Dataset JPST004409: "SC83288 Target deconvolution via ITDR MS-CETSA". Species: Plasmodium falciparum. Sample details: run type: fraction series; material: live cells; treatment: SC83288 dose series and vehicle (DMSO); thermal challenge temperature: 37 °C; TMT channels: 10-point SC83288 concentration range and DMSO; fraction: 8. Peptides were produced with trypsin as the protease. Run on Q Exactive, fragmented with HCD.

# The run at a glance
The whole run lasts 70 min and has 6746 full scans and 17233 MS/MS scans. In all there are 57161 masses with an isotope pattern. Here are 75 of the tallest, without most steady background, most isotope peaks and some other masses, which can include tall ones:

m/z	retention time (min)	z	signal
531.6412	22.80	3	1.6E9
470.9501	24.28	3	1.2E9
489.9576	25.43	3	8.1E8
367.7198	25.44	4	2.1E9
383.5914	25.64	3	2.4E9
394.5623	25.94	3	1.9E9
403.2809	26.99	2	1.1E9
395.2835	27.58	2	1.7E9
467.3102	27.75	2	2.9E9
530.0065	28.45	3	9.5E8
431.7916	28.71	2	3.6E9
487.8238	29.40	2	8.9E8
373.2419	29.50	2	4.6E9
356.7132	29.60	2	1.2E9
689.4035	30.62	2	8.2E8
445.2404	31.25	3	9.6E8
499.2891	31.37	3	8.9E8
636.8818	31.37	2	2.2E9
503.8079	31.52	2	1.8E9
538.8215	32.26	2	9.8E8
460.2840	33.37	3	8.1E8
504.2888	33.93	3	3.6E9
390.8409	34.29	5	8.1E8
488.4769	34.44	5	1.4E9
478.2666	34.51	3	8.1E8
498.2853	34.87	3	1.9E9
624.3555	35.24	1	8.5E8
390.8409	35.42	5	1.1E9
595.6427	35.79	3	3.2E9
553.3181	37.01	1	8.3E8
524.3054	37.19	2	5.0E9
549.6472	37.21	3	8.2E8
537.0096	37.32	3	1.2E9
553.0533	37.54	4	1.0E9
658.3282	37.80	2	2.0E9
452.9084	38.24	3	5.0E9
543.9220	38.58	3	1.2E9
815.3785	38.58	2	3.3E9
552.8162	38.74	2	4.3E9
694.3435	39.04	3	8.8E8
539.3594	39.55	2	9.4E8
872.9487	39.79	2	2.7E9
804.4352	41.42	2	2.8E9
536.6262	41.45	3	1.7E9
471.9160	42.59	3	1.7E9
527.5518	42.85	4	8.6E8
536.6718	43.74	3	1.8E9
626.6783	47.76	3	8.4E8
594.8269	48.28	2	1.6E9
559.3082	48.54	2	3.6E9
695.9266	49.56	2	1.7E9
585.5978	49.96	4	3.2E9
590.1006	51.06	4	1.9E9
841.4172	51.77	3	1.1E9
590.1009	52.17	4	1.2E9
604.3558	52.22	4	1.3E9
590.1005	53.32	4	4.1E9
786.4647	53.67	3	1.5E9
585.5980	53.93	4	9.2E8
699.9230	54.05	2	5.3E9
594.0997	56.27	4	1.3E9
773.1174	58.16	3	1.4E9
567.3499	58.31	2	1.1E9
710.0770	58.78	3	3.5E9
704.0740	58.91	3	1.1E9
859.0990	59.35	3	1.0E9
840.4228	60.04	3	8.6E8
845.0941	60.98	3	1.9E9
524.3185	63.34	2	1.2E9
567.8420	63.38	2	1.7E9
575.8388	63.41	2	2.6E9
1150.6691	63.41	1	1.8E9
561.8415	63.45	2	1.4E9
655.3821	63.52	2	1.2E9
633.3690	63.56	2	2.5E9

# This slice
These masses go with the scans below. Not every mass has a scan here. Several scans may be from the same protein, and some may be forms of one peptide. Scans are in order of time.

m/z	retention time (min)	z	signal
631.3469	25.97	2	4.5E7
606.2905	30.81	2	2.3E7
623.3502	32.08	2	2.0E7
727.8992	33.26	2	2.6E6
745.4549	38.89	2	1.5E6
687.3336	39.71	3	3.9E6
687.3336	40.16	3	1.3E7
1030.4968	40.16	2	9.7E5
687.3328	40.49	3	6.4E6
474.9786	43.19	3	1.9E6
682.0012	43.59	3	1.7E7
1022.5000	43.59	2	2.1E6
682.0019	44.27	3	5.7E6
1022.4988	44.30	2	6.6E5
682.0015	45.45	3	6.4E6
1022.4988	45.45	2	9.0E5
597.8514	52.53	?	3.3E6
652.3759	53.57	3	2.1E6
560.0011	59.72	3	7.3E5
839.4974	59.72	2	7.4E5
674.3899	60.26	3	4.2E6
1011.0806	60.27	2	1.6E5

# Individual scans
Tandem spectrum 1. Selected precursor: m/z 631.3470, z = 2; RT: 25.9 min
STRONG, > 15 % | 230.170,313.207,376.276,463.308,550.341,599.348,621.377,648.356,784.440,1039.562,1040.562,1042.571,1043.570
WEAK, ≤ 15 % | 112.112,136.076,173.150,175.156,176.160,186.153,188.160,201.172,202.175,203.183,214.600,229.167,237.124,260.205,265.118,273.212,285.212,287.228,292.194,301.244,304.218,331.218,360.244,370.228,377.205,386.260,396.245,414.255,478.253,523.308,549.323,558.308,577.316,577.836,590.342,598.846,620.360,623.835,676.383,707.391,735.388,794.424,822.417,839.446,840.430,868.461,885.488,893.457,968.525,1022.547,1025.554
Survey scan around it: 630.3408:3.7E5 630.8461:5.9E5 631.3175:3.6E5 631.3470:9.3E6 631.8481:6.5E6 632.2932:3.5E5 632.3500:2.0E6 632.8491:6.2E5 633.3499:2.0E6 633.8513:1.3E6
Candidates, best first: {"[TMT6plex]-M[Oxidation]TYASSK[TMT6plex]": "99%"}
Source protein: Cofilin/actin-depolymerizing factor homolog 1 (PFE0165w, Q8I467)
Assigned peaks:
136.08 → imm. Y
230.17 → tag ion
376.28 → y1
377.21 → b1
414.26 → b2-CH4SO
463.31 → y2
478.25 → b2
550.34 → y3
577.32 → b3-CH4SO
599.35 → parent-CH4SO++
621.38 → y4
648.36 → b4-CH4SO
735.39 → b5-CH4SO
784.44 → y5
822.42 → b6-CH4SO
868.46 → y6-NH3
885.49 → y6

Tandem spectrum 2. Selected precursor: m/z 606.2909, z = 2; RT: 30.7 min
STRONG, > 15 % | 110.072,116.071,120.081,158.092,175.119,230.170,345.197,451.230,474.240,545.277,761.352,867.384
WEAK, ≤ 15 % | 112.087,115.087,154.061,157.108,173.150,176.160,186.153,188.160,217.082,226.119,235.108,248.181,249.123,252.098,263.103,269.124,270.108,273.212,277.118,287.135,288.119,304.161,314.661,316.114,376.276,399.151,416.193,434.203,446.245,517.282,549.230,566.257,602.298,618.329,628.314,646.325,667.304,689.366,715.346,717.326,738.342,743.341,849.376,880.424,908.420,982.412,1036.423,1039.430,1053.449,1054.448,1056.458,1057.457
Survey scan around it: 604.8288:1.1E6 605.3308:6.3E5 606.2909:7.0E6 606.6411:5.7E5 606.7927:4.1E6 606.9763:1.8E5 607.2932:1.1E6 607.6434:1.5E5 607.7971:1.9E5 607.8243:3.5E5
Candidates, best first: {"[TMT6plex]-DEATDFER": "99%"}
Source protein: 60S ribosomal protein L14, putative (PF3D7_1431700, Q8ILE8)
Assigned peaks:
112.09 → imm. R-NH3
120.08 → imm. F
157.11 → y1-H2O
158.09 → y1-NH3
175.12 → y1
217.08 → internal TD
230.17 → tag ion
235.11 → internal DF-CO
249.12 → internal FE-CO
263.10 → internal DF
270.11 → internal ATD-H2O
277.12 → internal FE
287.14 → y2-NH3
288.12 → internal ATD
304.16 → y2
345.20 → b1
446.25 → a2
451.23 → y3
474.24 → b2
517.28 → a3
545.28 → b3
549.23 → y4-NH3
566.26 → y4
618.33 → a4
628.31 → b4-H2O
646.33 → b4
667.30 → y5
738.34 → y6
743.34 → b5-H2O
761.35 → b5
849.38 → y7-H2O
867.38 → y7
880.42 → a6
908.42 → b6

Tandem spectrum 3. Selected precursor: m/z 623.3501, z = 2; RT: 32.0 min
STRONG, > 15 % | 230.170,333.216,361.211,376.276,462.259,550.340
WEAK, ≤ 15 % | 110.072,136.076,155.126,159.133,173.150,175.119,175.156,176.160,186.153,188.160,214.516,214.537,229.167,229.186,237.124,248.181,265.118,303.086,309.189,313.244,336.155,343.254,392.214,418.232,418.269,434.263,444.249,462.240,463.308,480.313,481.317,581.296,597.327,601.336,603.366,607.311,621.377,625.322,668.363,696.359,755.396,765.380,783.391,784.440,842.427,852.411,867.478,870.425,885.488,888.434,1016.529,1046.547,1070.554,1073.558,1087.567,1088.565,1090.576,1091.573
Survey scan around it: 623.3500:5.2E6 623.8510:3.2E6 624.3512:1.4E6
Against scan 1, the neutral mass is about 15.99 Da lighter. Recurring here: scan 1's y1, y2, y3, y4, y5 and y6. Shifted by that mass: that scan's b1 to 361.21, b2 to 462.26.
Candidates, best first: {"[TMT6plex]-MTYASSK[TMT6plex]": "99%"}
Source protein: Cofilin/actin-depolymerizing factor homolog 1 (PFE0165w, Q8I467)
Assigned peaks:
136.08 → imm. Y
230.17 → tag ion
237.12 → internal TY-CO
265.12 → internal TY
333.22 → a1
336.16 → internal TYA
361.21 → b1
376.28 → y1
434.26 → a2
444.25 → b2-H2O
462.26 → b2
463.31 → y2
550.34 → y3
597.33 → a3
603.37 → y4-H2O
607.31 → b3-H2O
621.38 → y4
625.32 → b3
668.36 → a4
696.36 → b4
755.40 → a5
765.38 → b5-H2O
783.39 → b5
784.44 → y5
842.43 → a6
852.41 → b6-H2O
867.48 → y6-H2O
870.43 → b6
885.49 → y6

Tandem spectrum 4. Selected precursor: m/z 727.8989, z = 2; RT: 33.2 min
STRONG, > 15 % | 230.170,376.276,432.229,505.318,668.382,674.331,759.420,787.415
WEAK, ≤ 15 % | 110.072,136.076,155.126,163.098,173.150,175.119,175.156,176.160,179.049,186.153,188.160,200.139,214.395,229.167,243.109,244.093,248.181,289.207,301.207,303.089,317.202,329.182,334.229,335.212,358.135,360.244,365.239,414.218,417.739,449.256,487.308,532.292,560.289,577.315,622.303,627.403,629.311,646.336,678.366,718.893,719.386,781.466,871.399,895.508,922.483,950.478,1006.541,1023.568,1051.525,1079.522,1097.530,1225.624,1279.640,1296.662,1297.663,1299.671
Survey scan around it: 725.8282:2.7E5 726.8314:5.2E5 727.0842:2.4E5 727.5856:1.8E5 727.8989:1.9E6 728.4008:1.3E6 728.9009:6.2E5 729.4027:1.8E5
Candidates, best first: {"[TMT6plex]-SDQNIYEK[TMT6plex]": "99%"}
Source protein: U3 small nucleolar RNA-associated protein 21, putative (PF3D7_1357700, A0A5K1K903)
Assigned peaks:
136.08 → imm. Y
230.17 → tag ion
243.11 → internal QN
244.09 → internal DQ
289.21 → a1
317.20 → b1
358.14 → internal DQN
376.28 → y1
414.22 → b2-H2O
432.23 → b2
487.31 → y2-H2O
505.32 → y2
532.29 → a3
560.29 → b3
646.34 → a4
668.38 → y3
674.33 → b4
718.89 → parent-H2O++
719.39 → parent-NH3++
759.42 → a5
781.47 → y4
787.42 → b5
895.51 → y5
922.48 → a6
950.48 → b6
1006.54 → y6-NH3
1023.57 → y6
1051.53 → a7
1079.52 → b7

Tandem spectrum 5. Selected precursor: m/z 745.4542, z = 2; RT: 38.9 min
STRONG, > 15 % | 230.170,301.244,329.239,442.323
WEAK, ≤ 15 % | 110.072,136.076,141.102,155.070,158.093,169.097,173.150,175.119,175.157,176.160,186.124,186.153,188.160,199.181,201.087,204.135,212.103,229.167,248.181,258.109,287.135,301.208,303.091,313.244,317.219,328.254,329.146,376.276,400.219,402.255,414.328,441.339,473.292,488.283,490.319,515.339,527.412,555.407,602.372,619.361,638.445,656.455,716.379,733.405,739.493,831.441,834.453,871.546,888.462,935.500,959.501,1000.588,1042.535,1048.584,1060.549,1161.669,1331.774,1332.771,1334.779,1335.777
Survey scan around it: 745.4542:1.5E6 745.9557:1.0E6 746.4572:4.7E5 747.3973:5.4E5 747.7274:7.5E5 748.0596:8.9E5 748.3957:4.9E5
Candidates, best first: {"[TMT6plex]-VIITTNENK[TMT6plex]": "99%"}
Source protein: U3 small nucleolar RNA-associated protein 21, putative (PF3D7_1357700, A0A5K1K903)
Assigned peaks:
230.17 → tag ion
301.24 → a1
329.24 → b1
376.28 → y1
414.33 → a2
442.32 → b2
473.29 → y2-NH3
490.32 → y2
527.41 → a3
555.41 → b3
619.36 → y3
638.45 → b4-H2O
656.46 → b4
716.38 → y4-NH3
733.41 → y4
739.49 → b5-H2O
834.45 → y5
871.55 → b6
935.50 → y6
1000.59 → b7
1048.58 → y7
1161.67 → y8

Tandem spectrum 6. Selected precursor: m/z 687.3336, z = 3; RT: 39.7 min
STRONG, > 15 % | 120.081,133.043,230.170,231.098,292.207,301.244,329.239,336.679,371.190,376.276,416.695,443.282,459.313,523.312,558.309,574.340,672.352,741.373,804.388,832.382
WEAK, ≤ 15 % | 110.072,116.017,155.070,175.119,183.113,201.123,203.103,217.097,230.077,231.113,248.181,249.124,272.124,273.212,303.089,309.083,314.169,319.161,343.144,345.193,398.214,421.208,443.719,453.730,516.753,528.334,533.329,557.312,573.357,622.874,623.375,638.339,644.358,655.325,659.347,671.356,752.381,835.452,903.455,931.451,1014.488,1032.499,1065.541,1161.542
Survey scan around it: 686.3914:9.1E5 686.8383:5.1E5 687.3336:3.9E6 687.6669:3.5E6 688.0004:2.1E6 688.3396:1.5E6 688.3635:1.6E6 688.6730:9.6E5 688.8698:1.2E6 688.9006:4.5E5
Candidates, best first: {"[TMT6plex]-VNDNC[Carbamidomethyl]VTEFNN[Deamidated]M[Oxidation]K[TMT6plex]": "99%"}
Source protein: Cofilin/actin-depolymerizing factor homolog 1 (PFE0165w, Q8I467)
Assigned peaks:
120.08 → imm. F
133.04 → imm. C(cam)
230.17 → tag ion
301.24 → a1
329.24 → b1
376.28 → y1
443.28 → b2
459.31 → y2-CH4SO
523.31 → y2
558.31 → b3
574.34 → y3-CH4SO
638.34 → y3
644.36 → a4
655.33 → b4-NH3
672.35 → b4
752.38 → y4
804.39 → a5
832.38 → b5
835.45 → y5-CH4SO
903.46 → a6
931.45 → b6
1014.49 → b7-H2O
1032.50 → b7
1065.54 → y7-CH4SO
1161.54 → b8

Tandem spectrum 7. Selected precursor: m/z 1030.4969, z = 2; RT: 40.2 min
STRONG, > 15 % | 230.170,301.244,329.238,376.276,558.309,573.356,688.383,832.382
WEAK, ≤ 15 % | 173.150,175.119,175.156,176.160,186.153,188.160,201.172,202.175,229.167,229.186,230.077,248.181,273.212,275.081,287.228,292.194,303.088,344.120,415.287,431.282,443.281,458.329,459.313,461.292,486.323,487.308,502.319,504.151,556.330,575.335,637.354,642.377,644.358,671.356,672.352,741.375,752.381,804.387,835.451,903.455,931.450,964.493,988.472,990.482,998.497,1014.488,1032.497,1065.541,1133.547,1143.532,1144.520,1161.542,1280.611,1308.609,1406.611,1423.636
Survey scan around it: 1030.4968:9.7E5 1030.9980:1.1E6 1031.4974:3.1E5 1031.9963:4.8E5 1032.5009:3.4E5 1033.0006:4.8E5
The same neutral mass as scan 6, at another charge and at about the same time. A modification may sit on another residue here, which would move the fragments between the two sites. Recurring here: that scan's b3, b4, b5, b6, b7, b8, y1 and y4.
Candidates, best first: {"[TMT6plex]-VNDNC[Carbamidomethyl]VTEFN[Deamidated]NM[Oxidation]K[TMT6plex]": "90%"}
Source protein: Cofilin/actin-depolymerizing factor homolog 1 (PFE0165w, Q8I467)
Assigned peaks:
230.17 → tag ion
301.24 → a1
329.24 → b1
344.12 → internal NDN
376.28 → y1
415.29 → a2
443.28 → b2
459.31 → y2-CH4SO
504.15 → internal NDNC[Carbamidomethyl]
558.31 → b3
573.36 → y3-CH4SO
637.35 → y3
644.36 → a4
672.35 → b4
688.38 → y4-CH4SO
752.38 → y4
804.39 → a5
832.38 → b5
835.45 → y5-CH4SO
903.46 → a6
931.45 → b6
964.49 → y6-CH4SO
998.50 → parent-CH4SO++
1014.49 → b7-H2O
1032.50 → b7
1065.54 → y7-CH4SO
1133.55 → a8
1143.53 → b8-H2O
1144.52 → b8-NH3
1161.54 → b8
1280.61 → a9
1308.61 → b9
1406.61 → b10-NH3
1423.64 → b10

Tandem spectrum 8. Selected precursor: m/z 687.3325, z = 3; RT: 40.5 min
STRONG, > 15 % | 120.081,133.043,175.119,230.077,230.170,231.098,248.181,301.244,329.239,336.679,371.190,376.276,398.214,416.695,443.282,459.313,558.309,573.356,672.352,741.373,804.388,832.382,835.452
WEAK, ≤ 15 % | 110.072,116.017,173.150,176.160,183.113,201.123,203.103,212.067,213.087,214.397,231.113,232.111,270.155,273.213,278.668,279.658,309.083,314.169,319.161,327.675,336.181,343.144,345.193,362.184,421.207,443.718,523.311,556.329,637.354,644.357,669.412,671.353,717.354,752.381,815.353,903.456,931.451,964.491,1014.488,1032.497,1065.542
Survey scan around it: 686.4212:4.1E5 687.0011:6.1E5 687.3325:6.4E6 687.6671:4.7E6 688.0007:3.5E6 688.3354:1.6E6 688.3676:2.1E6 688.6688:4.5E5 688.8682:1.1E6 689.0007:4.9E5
Same precursor as scan 6. A modification may sit on another residue here, which would move the fragments between the two sites. Shared peaks include that scan's b3, b4, b5, b6, b7, y1, y2 and y4.
Candidates, best first: {"[TMT6plex]-VNDNC[Carbamidomethyl]VTEFN[Deamidated]NM[Oxidation]K[TMT6plex]": "85%"}
Source protein: Cofilin/actin-depolymerizing factor homolog 1 (PFE0165w, Q8I467)
Assigned peaks:
120.08 → imm. F
133.04 → imm. C(cam)
230.17 → tag ion
301.24 → a1
329.24 → b1
376.28 → y1
443.28 → b2
459.31 → y2-CH4SO
523.31 → y2
558.31 → b3
573.36 → y3-CH4SO
637.35 → y3
644.36 → a4
672.35 → b4
752.38 → y4
804.39 → a5
815.35 → b5-NH3
832.38 → b5
835.45 → y5-CH4SO
903.46 → a6
931.45 → b6
964.49 → y6-CH4SO
1014.49 → b7-H2O
1032.50 → b7
1065.54 → y7-CH4SO

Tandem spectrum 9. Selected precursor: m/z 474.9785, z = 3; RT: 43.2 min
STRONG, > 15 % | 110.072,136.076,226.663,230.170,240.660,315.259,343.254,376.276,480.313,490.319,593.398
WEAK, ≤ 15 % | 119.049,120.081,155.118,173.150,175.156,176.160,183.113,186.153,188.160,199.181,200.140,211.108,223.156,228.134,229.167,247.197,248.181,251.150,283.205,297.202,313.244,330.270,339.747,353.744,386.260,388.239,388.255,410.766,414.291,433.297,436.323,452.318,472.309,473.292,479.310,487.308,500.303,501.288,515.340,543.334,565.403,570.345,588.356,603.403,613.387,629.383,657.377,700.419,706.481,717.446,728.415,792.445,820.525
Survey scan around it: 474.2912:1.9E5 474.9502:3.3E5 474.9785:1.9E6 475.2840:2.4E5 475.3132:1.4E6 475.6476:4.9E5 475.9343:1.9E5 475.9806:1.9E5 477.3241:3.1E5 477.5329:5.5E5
Candidates, best first: {"[TMT6plex]-IHLLNINK[TMT6plex]": "99%"}
Source protein: U3 small nucleolar RNA-associated protein 21, putative (PF3D7_1357700, A0A5K1K903)
Assigned peaks:
110.07 → imm. H
200.14 → internal LN-CO
223.16 → internal HL-CO
228.13 → internal LN
230.17 → tag ion
240.66 → b2++
251.15 → internal HL
297.20 → b3++
315.26 → a1
343.25 → b1
353.74 → b4++
376.28 → y1
410.77 → b5++
452.32 → a2
472.31 → y6++
473.29 → y2-NH3
480.31 → b2
490.32 → y2
565.40 → a3
593.40 → b3
603.40 → y3
700.42 → y4-NH3
706.48 → b4
717.45 → y4
820.53 → b5

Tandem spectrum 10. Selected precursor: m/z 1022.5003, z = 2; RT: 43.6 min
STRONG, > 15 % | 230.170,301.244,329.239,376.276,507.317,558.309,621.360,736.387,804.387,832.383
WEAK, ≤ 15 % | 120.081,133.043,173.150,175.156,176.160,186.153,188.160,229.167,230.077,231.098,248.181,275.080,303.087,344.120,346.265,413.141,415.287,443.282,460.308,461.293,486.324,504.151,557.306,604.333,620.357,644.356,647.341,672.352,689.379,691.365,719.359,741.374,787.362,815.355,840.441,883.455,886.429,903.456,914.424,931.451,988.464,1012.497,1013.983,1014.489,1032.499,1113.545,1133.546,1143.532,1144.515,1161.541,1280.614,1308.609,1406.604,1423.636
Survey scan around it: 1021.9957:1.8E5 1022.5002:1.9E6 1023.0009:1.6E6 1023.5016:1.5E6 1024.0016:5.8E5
Compared with scan 8, the neutral mass is about 15.99 Da lighter. The peaks in common include scan 8's b1, b2, b3, b4, b5, b6, b7 and y1. Shifted by that mass: that scan's y2 to 507.32, y3 to 621.36, y4 to 736.39.
Candidates, best first: {"[TMT6plex]-VNDNC[Carbamidomethyl]VTEFN[Deamidated]NMK[TMT6plex]": "99%"}
Source protein: Cofilin/actin-depolymerizing factor homolog 1 (PFE0165w, Q8I467)
Assigned peaks:
120.08 → imm. F
133.04 → imm. C(cam)
230.08 → internal ND
230.17 → tag ion
231.10 → internal TE
275.08 → internal NC[Carbamidomethyl]
301.24 → a1
329.24 → b1
344.12 → internal NDN
376.28 → y1
415.29 → a2
443.28 → b2
504.15 → internal NDNC[Carbamidomethyl]
507.32 → y2
558.31 → b3
604.33 → y3-NH3
621.36 → y3
644.36 → a4
672.35 → b4
719.36 → y4-NH3
736.39 → y4
804.39 → a5
815.36 → b5-NH3
832.38 → b5
883.46 → y5
903.46 → a6
914.42 → b6-NH3
931.45 → b6
1012.50 → y6
1013.98 → parent-NH3++
1014.49 → b7-H2O
1032.50 → b7
1113.55 → y7
1133.55 → a8
1143.53 → b8-H2O
1144.52 → b8-NH3
1161.54 → b8
1280.61 → a9
1308.61 → b9
1406.60 → b10-NH3
1423.64 → b10

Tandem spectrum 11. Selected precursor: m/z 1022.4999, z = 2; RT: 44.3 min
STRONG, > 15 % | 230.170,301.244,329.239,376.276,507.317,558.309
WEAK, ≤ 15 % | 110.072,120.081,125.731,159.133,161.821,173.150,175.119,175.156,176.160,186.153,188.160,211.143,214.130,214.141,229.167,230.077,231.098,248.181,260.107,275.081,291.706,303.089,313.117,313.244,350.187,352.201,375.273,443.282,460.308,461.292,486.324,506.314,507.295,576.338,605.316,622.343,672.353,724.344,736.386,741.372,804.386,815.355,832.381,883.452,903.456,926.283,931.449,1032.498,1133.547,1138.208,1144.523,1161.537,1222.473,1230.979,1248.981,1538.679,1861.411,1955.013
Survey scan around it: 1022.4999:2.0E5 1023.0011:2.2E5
Same precursor as scan 10. A modification may sit on another residue here, which would move the fragments between the two sites. The peaks in common include scan 10's b5, b6, b7, b8, y1, y2, y4 and y5.
Candidates, best first: {"[TMT6plex]-VNDNC[Carbamidomethyl]VTEFNN[Deamidated]MK[TMT6plex]": "99%"}
Source protein: Cofilin/actin-depolymerizing factor homolog 1 (PFE0165w, Q8I467)
Assigned peaks:
120.08 → imm. F
230.08 → internal ND
230.17 → tag ion
231.10 → internal TE
260.11 → internal C[Carbamidomethyl]V
275.08 → internal NC[Carbamidomethyl]
301.24 → a1
329.24 → b1
376.28 → y1
443.28 → b2
507.32 → y2
558.31 → b3
605.32 → y3-NH3
622.34 → y3
672.35 → b4
736.39 → y4
804.39 → a5
815.36 → b5-NH3
832.38 → b5
883.45 → y5
903.46 → a6
931.45 → b6
1032.50 → b7
1133.55 → a8
1144.52 → b8-NH3
1161.54 → b8

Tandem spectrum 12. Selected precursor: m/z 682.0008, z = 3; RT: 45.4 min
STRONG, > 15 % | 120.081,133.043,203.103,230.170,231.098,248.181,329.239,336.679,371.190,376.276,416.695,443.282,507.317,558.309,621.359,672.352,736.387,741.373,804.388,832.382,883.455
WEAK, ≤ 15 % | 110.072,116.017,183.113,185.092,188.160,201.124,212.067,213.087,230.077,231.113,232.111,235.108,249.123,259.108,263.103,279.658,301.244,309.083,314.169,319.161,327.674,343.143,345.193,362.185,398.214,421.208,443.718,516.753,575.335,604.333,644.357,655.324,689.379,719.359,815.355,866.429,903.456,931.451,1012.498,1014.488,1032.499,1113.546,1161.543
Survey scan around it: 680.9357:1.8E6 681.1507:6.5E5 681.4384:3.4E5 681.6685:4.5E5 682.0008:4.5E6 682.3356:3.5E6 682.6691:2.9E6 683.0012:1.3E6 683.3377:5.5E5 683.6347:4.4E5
The same neutral mass as scan 11, at another charge. A modification may sit on another residue here, which would move the fragments between the two sites. Recurring here: that scan's b5, b6, b7, b8, y1, y2, y4 and y5.
Candidates, best first: {"[TMT6plex]-VNDNC[Carbamidomethyl]VTEFN[Deamidated]NMK[TMT6plex]": "95%"}
Source protein: Cofilin/actin-depolymerizing factor homolog 1 (PFE0165w, Q8I467)
Assigned peaks:
120.08 → imm. F
133.04 → imm. C(cam)
183.11 → internal VT-H2O
201.12 → internal VT
203.10 → internal TE-CO
213.09 → internal TE-H2O
230.08 → internal ND
230.17 → tag ion
231.10 → internal TE
235.11 → internal FN[Deamidated]-CO
263.10 → internal FN[Deamidated]
301.24 → a1
329.24 → b1
376.28 → y1
443.28 → b2
507.32 → y2
558.31 → b3
604.33 → y3-NH3
621.36 → y3
644.36 → a4
655.32 → b4-NH3
672.35 → b4
719.36 → y4-NH3
736.39 → y4
804.39 → a5
815.36 → b5-NH3
832.38 → b5
866.43 → y5-NH3
883.46 → y5
903.46 → a6
931.45 → b6
1012.50 → y6
1014.49 → b7-H2O
1032.50 → b7
1113.55 → y7
1161.54 → b8

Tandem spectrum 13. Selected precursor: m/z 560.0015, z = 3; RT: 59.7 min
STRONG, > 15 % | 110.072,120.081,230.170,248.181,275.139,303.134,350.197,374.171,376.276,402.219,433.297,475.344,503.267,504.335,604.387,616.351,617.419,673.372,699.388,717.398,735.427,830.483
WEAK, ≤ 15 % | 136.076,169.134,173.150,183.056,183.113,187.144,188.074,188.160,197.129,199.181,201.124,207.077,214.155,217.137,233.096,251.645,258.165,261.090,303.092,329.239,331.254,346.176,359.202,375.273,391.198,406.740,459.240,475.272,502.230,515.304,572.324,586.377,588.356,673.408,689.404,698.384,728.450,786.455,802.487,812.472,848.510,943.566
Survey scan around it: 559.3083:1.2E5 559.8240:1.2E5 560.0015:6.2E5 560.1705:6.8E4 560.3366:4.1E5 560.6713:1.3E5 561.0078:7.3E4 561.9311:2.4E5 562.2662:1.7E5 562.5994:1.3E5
Candidates, best first: {"[TMT6plex]-GDTITLIMEVK[TMT6plex]": "99%"}
Source protein: Small nuclear ribonucleoprotein E (PF3D7_1350200, Q8IDJ7)
Assigned peaks:
230.17 → tag ion
233.10 → internal ME-CO
261.09 → internal ME
376.28 → y1
402.22 → b2
475.27 → a3
475.34 → y2
503.27 → b3
586.38 → y3-H2O
588.36 → a4
604.39 → y3
616.35 → b4
689.40 → a5
699.39 → b5-H2O
717.40 → b5
735.43 → y4
802.49 → a6
812.47 → b6-H2O
830.48 → b6
848.51 → y5
943.57 → b7

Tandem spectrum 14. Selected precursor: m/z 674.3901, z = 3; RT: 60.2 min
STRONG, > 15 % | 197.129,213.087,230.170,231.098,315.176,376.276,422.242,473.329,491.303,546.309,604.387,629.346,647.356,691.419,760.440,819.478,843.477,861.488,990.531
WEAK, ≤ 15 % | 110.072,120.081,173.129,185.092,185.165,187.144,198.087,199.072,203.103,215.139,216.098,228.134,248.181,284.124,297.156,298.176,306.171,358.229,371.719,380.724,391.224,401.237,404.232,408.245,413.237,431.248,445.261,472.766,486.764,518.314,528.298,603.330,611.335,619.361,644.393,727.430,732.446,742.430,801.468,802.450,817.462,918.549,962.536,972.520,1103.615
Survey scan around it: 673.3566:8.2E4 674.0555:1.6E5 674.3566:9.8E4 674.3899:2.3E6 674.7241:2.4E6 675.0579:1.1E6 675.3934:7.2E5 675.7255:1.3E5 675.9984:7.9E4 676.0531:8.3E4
Candidates, best first: {"[TMT6plex]-GASTTLTELVQSIDK[TMT6plex]": "99%"}
Source protein: Cofilin/actin-depolymerizing factor homolog 1 (PFE0165w, Q8I467)
Assigned peaks:
185.09 → internal TT-H2O
187.14 → internal TL-CO
197.13 → internal TL-H2O
198.09 → internal QS-H2O
203.10 → internal TT
213.09 → internal TE-H2O
215.14 → internal TL
216.10 → internal QS
228.13 → internal VQ
230.17 → tag ion
231.10 → internal TE
358.23 → b2
376.28 → y1
401.24 → y5-H2O++
445.26 → b3
491.30 → y2
518.31 → a4
528.30 → b4-H2O
546.31 → b4
604.39 → y3
619.36 → a5
629.35 → b5-H2O
647.36 → b5
691.42 → y4
732.45 → a6
742.43 → b6-H2O
760.44 → b6
801.47 → y5-H2O
802.45 → y5-NH3
819.48 → y5
843.48 → b7-H2O
861.49 → b7
918.55 → y6
962.54 → a8
972.52 → b8-H2O
990.53 → b8
1103.62 → b9

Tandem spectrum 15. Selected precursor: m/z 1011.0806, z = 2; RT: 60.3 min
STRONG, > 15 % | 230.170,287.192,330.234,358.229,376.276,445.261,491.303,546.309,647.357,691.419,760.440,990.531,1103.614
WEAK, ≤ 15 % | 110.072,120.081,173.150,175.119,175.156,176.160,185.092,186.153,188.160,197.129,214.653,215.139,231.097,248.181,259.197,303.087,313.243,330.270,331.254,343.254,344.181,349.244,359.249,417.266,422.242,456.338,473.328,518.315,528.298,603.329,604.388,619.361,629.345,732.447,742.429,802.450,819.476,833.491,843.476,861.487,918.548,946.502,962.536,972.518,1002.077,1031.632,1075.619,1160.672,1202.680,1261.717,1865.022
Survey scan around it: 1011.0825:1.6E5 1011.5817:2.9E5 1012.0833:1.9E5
Same neutral mass as scan 14, at another charge and at about the same time. Shared peaks include that scan's b8, b9, y1, y2, y3, y4, y5 and y6.
Candidates, best first: {"[TMT6plex]-GASTTLTELVQSIDK[TMT6plex]": "99%"}
Source protein: Cofilin/actin-depolymerizing factor homolog 1 (PFE0165w, Q8I467)
Assigned peaks:
197.13 → internal TL-H2O
215.14 → internal TL
230.17 → tag ion
231.10 → internal TE
259.20 → a1
287.19 → b1
330.23 → a2
344.18 → internal LTE
358.23 → b2
359.25 → y1-NH3
376.28 → y1
417.27 → a3
445.26 → b3
491.30 → y2
518.32 → a4
528.30 → b4-H2O
546.31 → b4
604.39 → y3
619.36 → a5
629.35 → b5-H2O
647.36 → b5
691.42 → y4
732.45 → a6
742.43 → b6-H2O
760.44 → b6
802.45 → y5-NH3
819.48 → y5
833.49 → a7
843.48 → b7-H2O
861.49 → b7
918.55 → y6
962.54 → a8
972.52 → b8-H2O
990.53 → b8
1002.08 → parent-H2O++
1031.63 → y7
1075.62 → a9
1103.61 → b9
1160.67 → y8
1202.68 → b10
1261.72 → y9

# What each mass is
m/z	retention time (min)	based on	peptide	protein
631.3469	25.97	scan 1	[TMT6plex]-M[Oxidation]TYASSK[TMT6plex]	PFE0165w
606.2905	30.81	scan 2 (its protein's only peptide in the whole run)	[TMT6plex]-DEATDFER	60S ribosomal protein L14, putative (Q8ILE8) (rests on one peptide)
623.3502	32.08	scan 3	[TMT6plex]-MTYASSK[TMT6plex]	PFE0165w
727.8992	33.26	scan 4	[TMT6plex]-SDQNIYEK[TMT6plex]	U3 small nucleolar RNA-associated protein 21, putative (A0A5K1K903)
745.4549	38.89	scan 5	[TMT6plex]-VIITTNENK[TMT6plex]	U3 small nucleolar RNA-associated protein 21, putative (A0A5K1K903)
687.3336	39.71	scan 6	[TMT6plex]-VNDNC[Carbamidomethyl]VTEFNN[Deamidated]M[Oxidation]K[TMT6plex]	PFE0165w
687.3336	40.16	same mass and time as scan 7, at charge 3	[TMT6plex]-VNDNC[Carbamidomethyl]VTEFN[Deamidated]NM[Oxidation]K[TMT6plex]	PFE0165w
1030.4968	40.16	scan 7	[TMT6plex]-VNDNC[Carbamidomethyl]VTEFN[Deamidated]NM[Oxidation]K[TMT6plex]	PFE0165w
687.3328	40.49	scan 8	[TMT6plex]-VNDNC[Carbamidomethyl]VTEFN[Deamidated]NM[Oxidation]K[TMT6plex]	PFE0165w
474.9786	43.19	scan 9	[TMT6plex]-IHLLNINK[TMT6plex]	U3 small nucleolar RNA-associated protein 21, putative (A0A5K1K903)
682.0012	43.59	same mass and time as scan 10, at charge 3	[TMT6plex]-VNDNC[Carbamidomethyl]VTEFN[Deamidated]NMK[TMT6plex]	PFE0165w
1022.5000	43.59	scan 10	[TMT6plex]-VNDNC[Carbamidomethyl]VTEFN[Deamidated]NMK[TMT6plex]	PFE0165w
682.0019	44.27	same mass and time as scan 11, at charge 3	[TMT6plex]-VNDNC[Carbamidomethyl]VTEFNN[Deamidated]MK[TMT6plex]	PFE0165w
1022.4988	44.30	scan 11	[TMT6plex]-VNDNC[Carbamidomethyl]VTEFNN[Deamidated]MK[TMT6plex]	PFE0165w
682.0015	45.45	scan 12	[TMT6plex]-VNDNC[Carbamidomethyl]VTEFN[Deamidated]NMK[TMT6plex]	PFE0165w
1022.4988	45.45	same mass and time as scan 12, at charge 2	[TMT6plex]-VNDNC[Carbamidomethyl]VTEFN[Deamidated]NMK[TMT6plex]	PFE0165w
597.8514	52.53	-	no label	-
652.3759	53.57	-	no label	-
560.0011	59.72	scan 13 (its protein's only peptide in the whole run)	[TMT6plex]-GDTITLIMEVK[TMT6plex]	Small nuclear ribonucleoprotein E (Q8IDJ7) (rests on one peptide)
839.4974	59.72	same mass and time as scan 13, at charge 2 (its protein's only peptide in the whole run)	[TMT6plex]-GDTITLIMEVK[TMT6plex]	Small nuclear ribonucleoprotein E (Q8IDJ7) (rests on one peptide)
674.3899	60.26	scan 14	[TMT6plex]-GASTTLTELVQSIDK[TMT6plex]	PFE0165w
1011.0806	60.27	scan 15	[TMT6plex]-GASTTLTELVQSIDK[TMT6plex]	PFE0165w

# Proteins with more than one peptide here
- Scans 1, 3, 6, 7, 8, 10, 11, 12, 14 and 15: 3 peptides of Cofilin/actin-depolymerizing factor homolog 1 (PFE0165w, Q8I467). These scans cover residues 7-19, 42-56 and 89-95 of its 122 residues.
- Scans 4, 5 and 9: 3 peptides of U3 small nucleolar RNA-associated protein 21, putative (PF3D7_1357700, A0A5K1K903). These scans cover residues 66-73, 352-360 and 500-507 of its 1218 residues.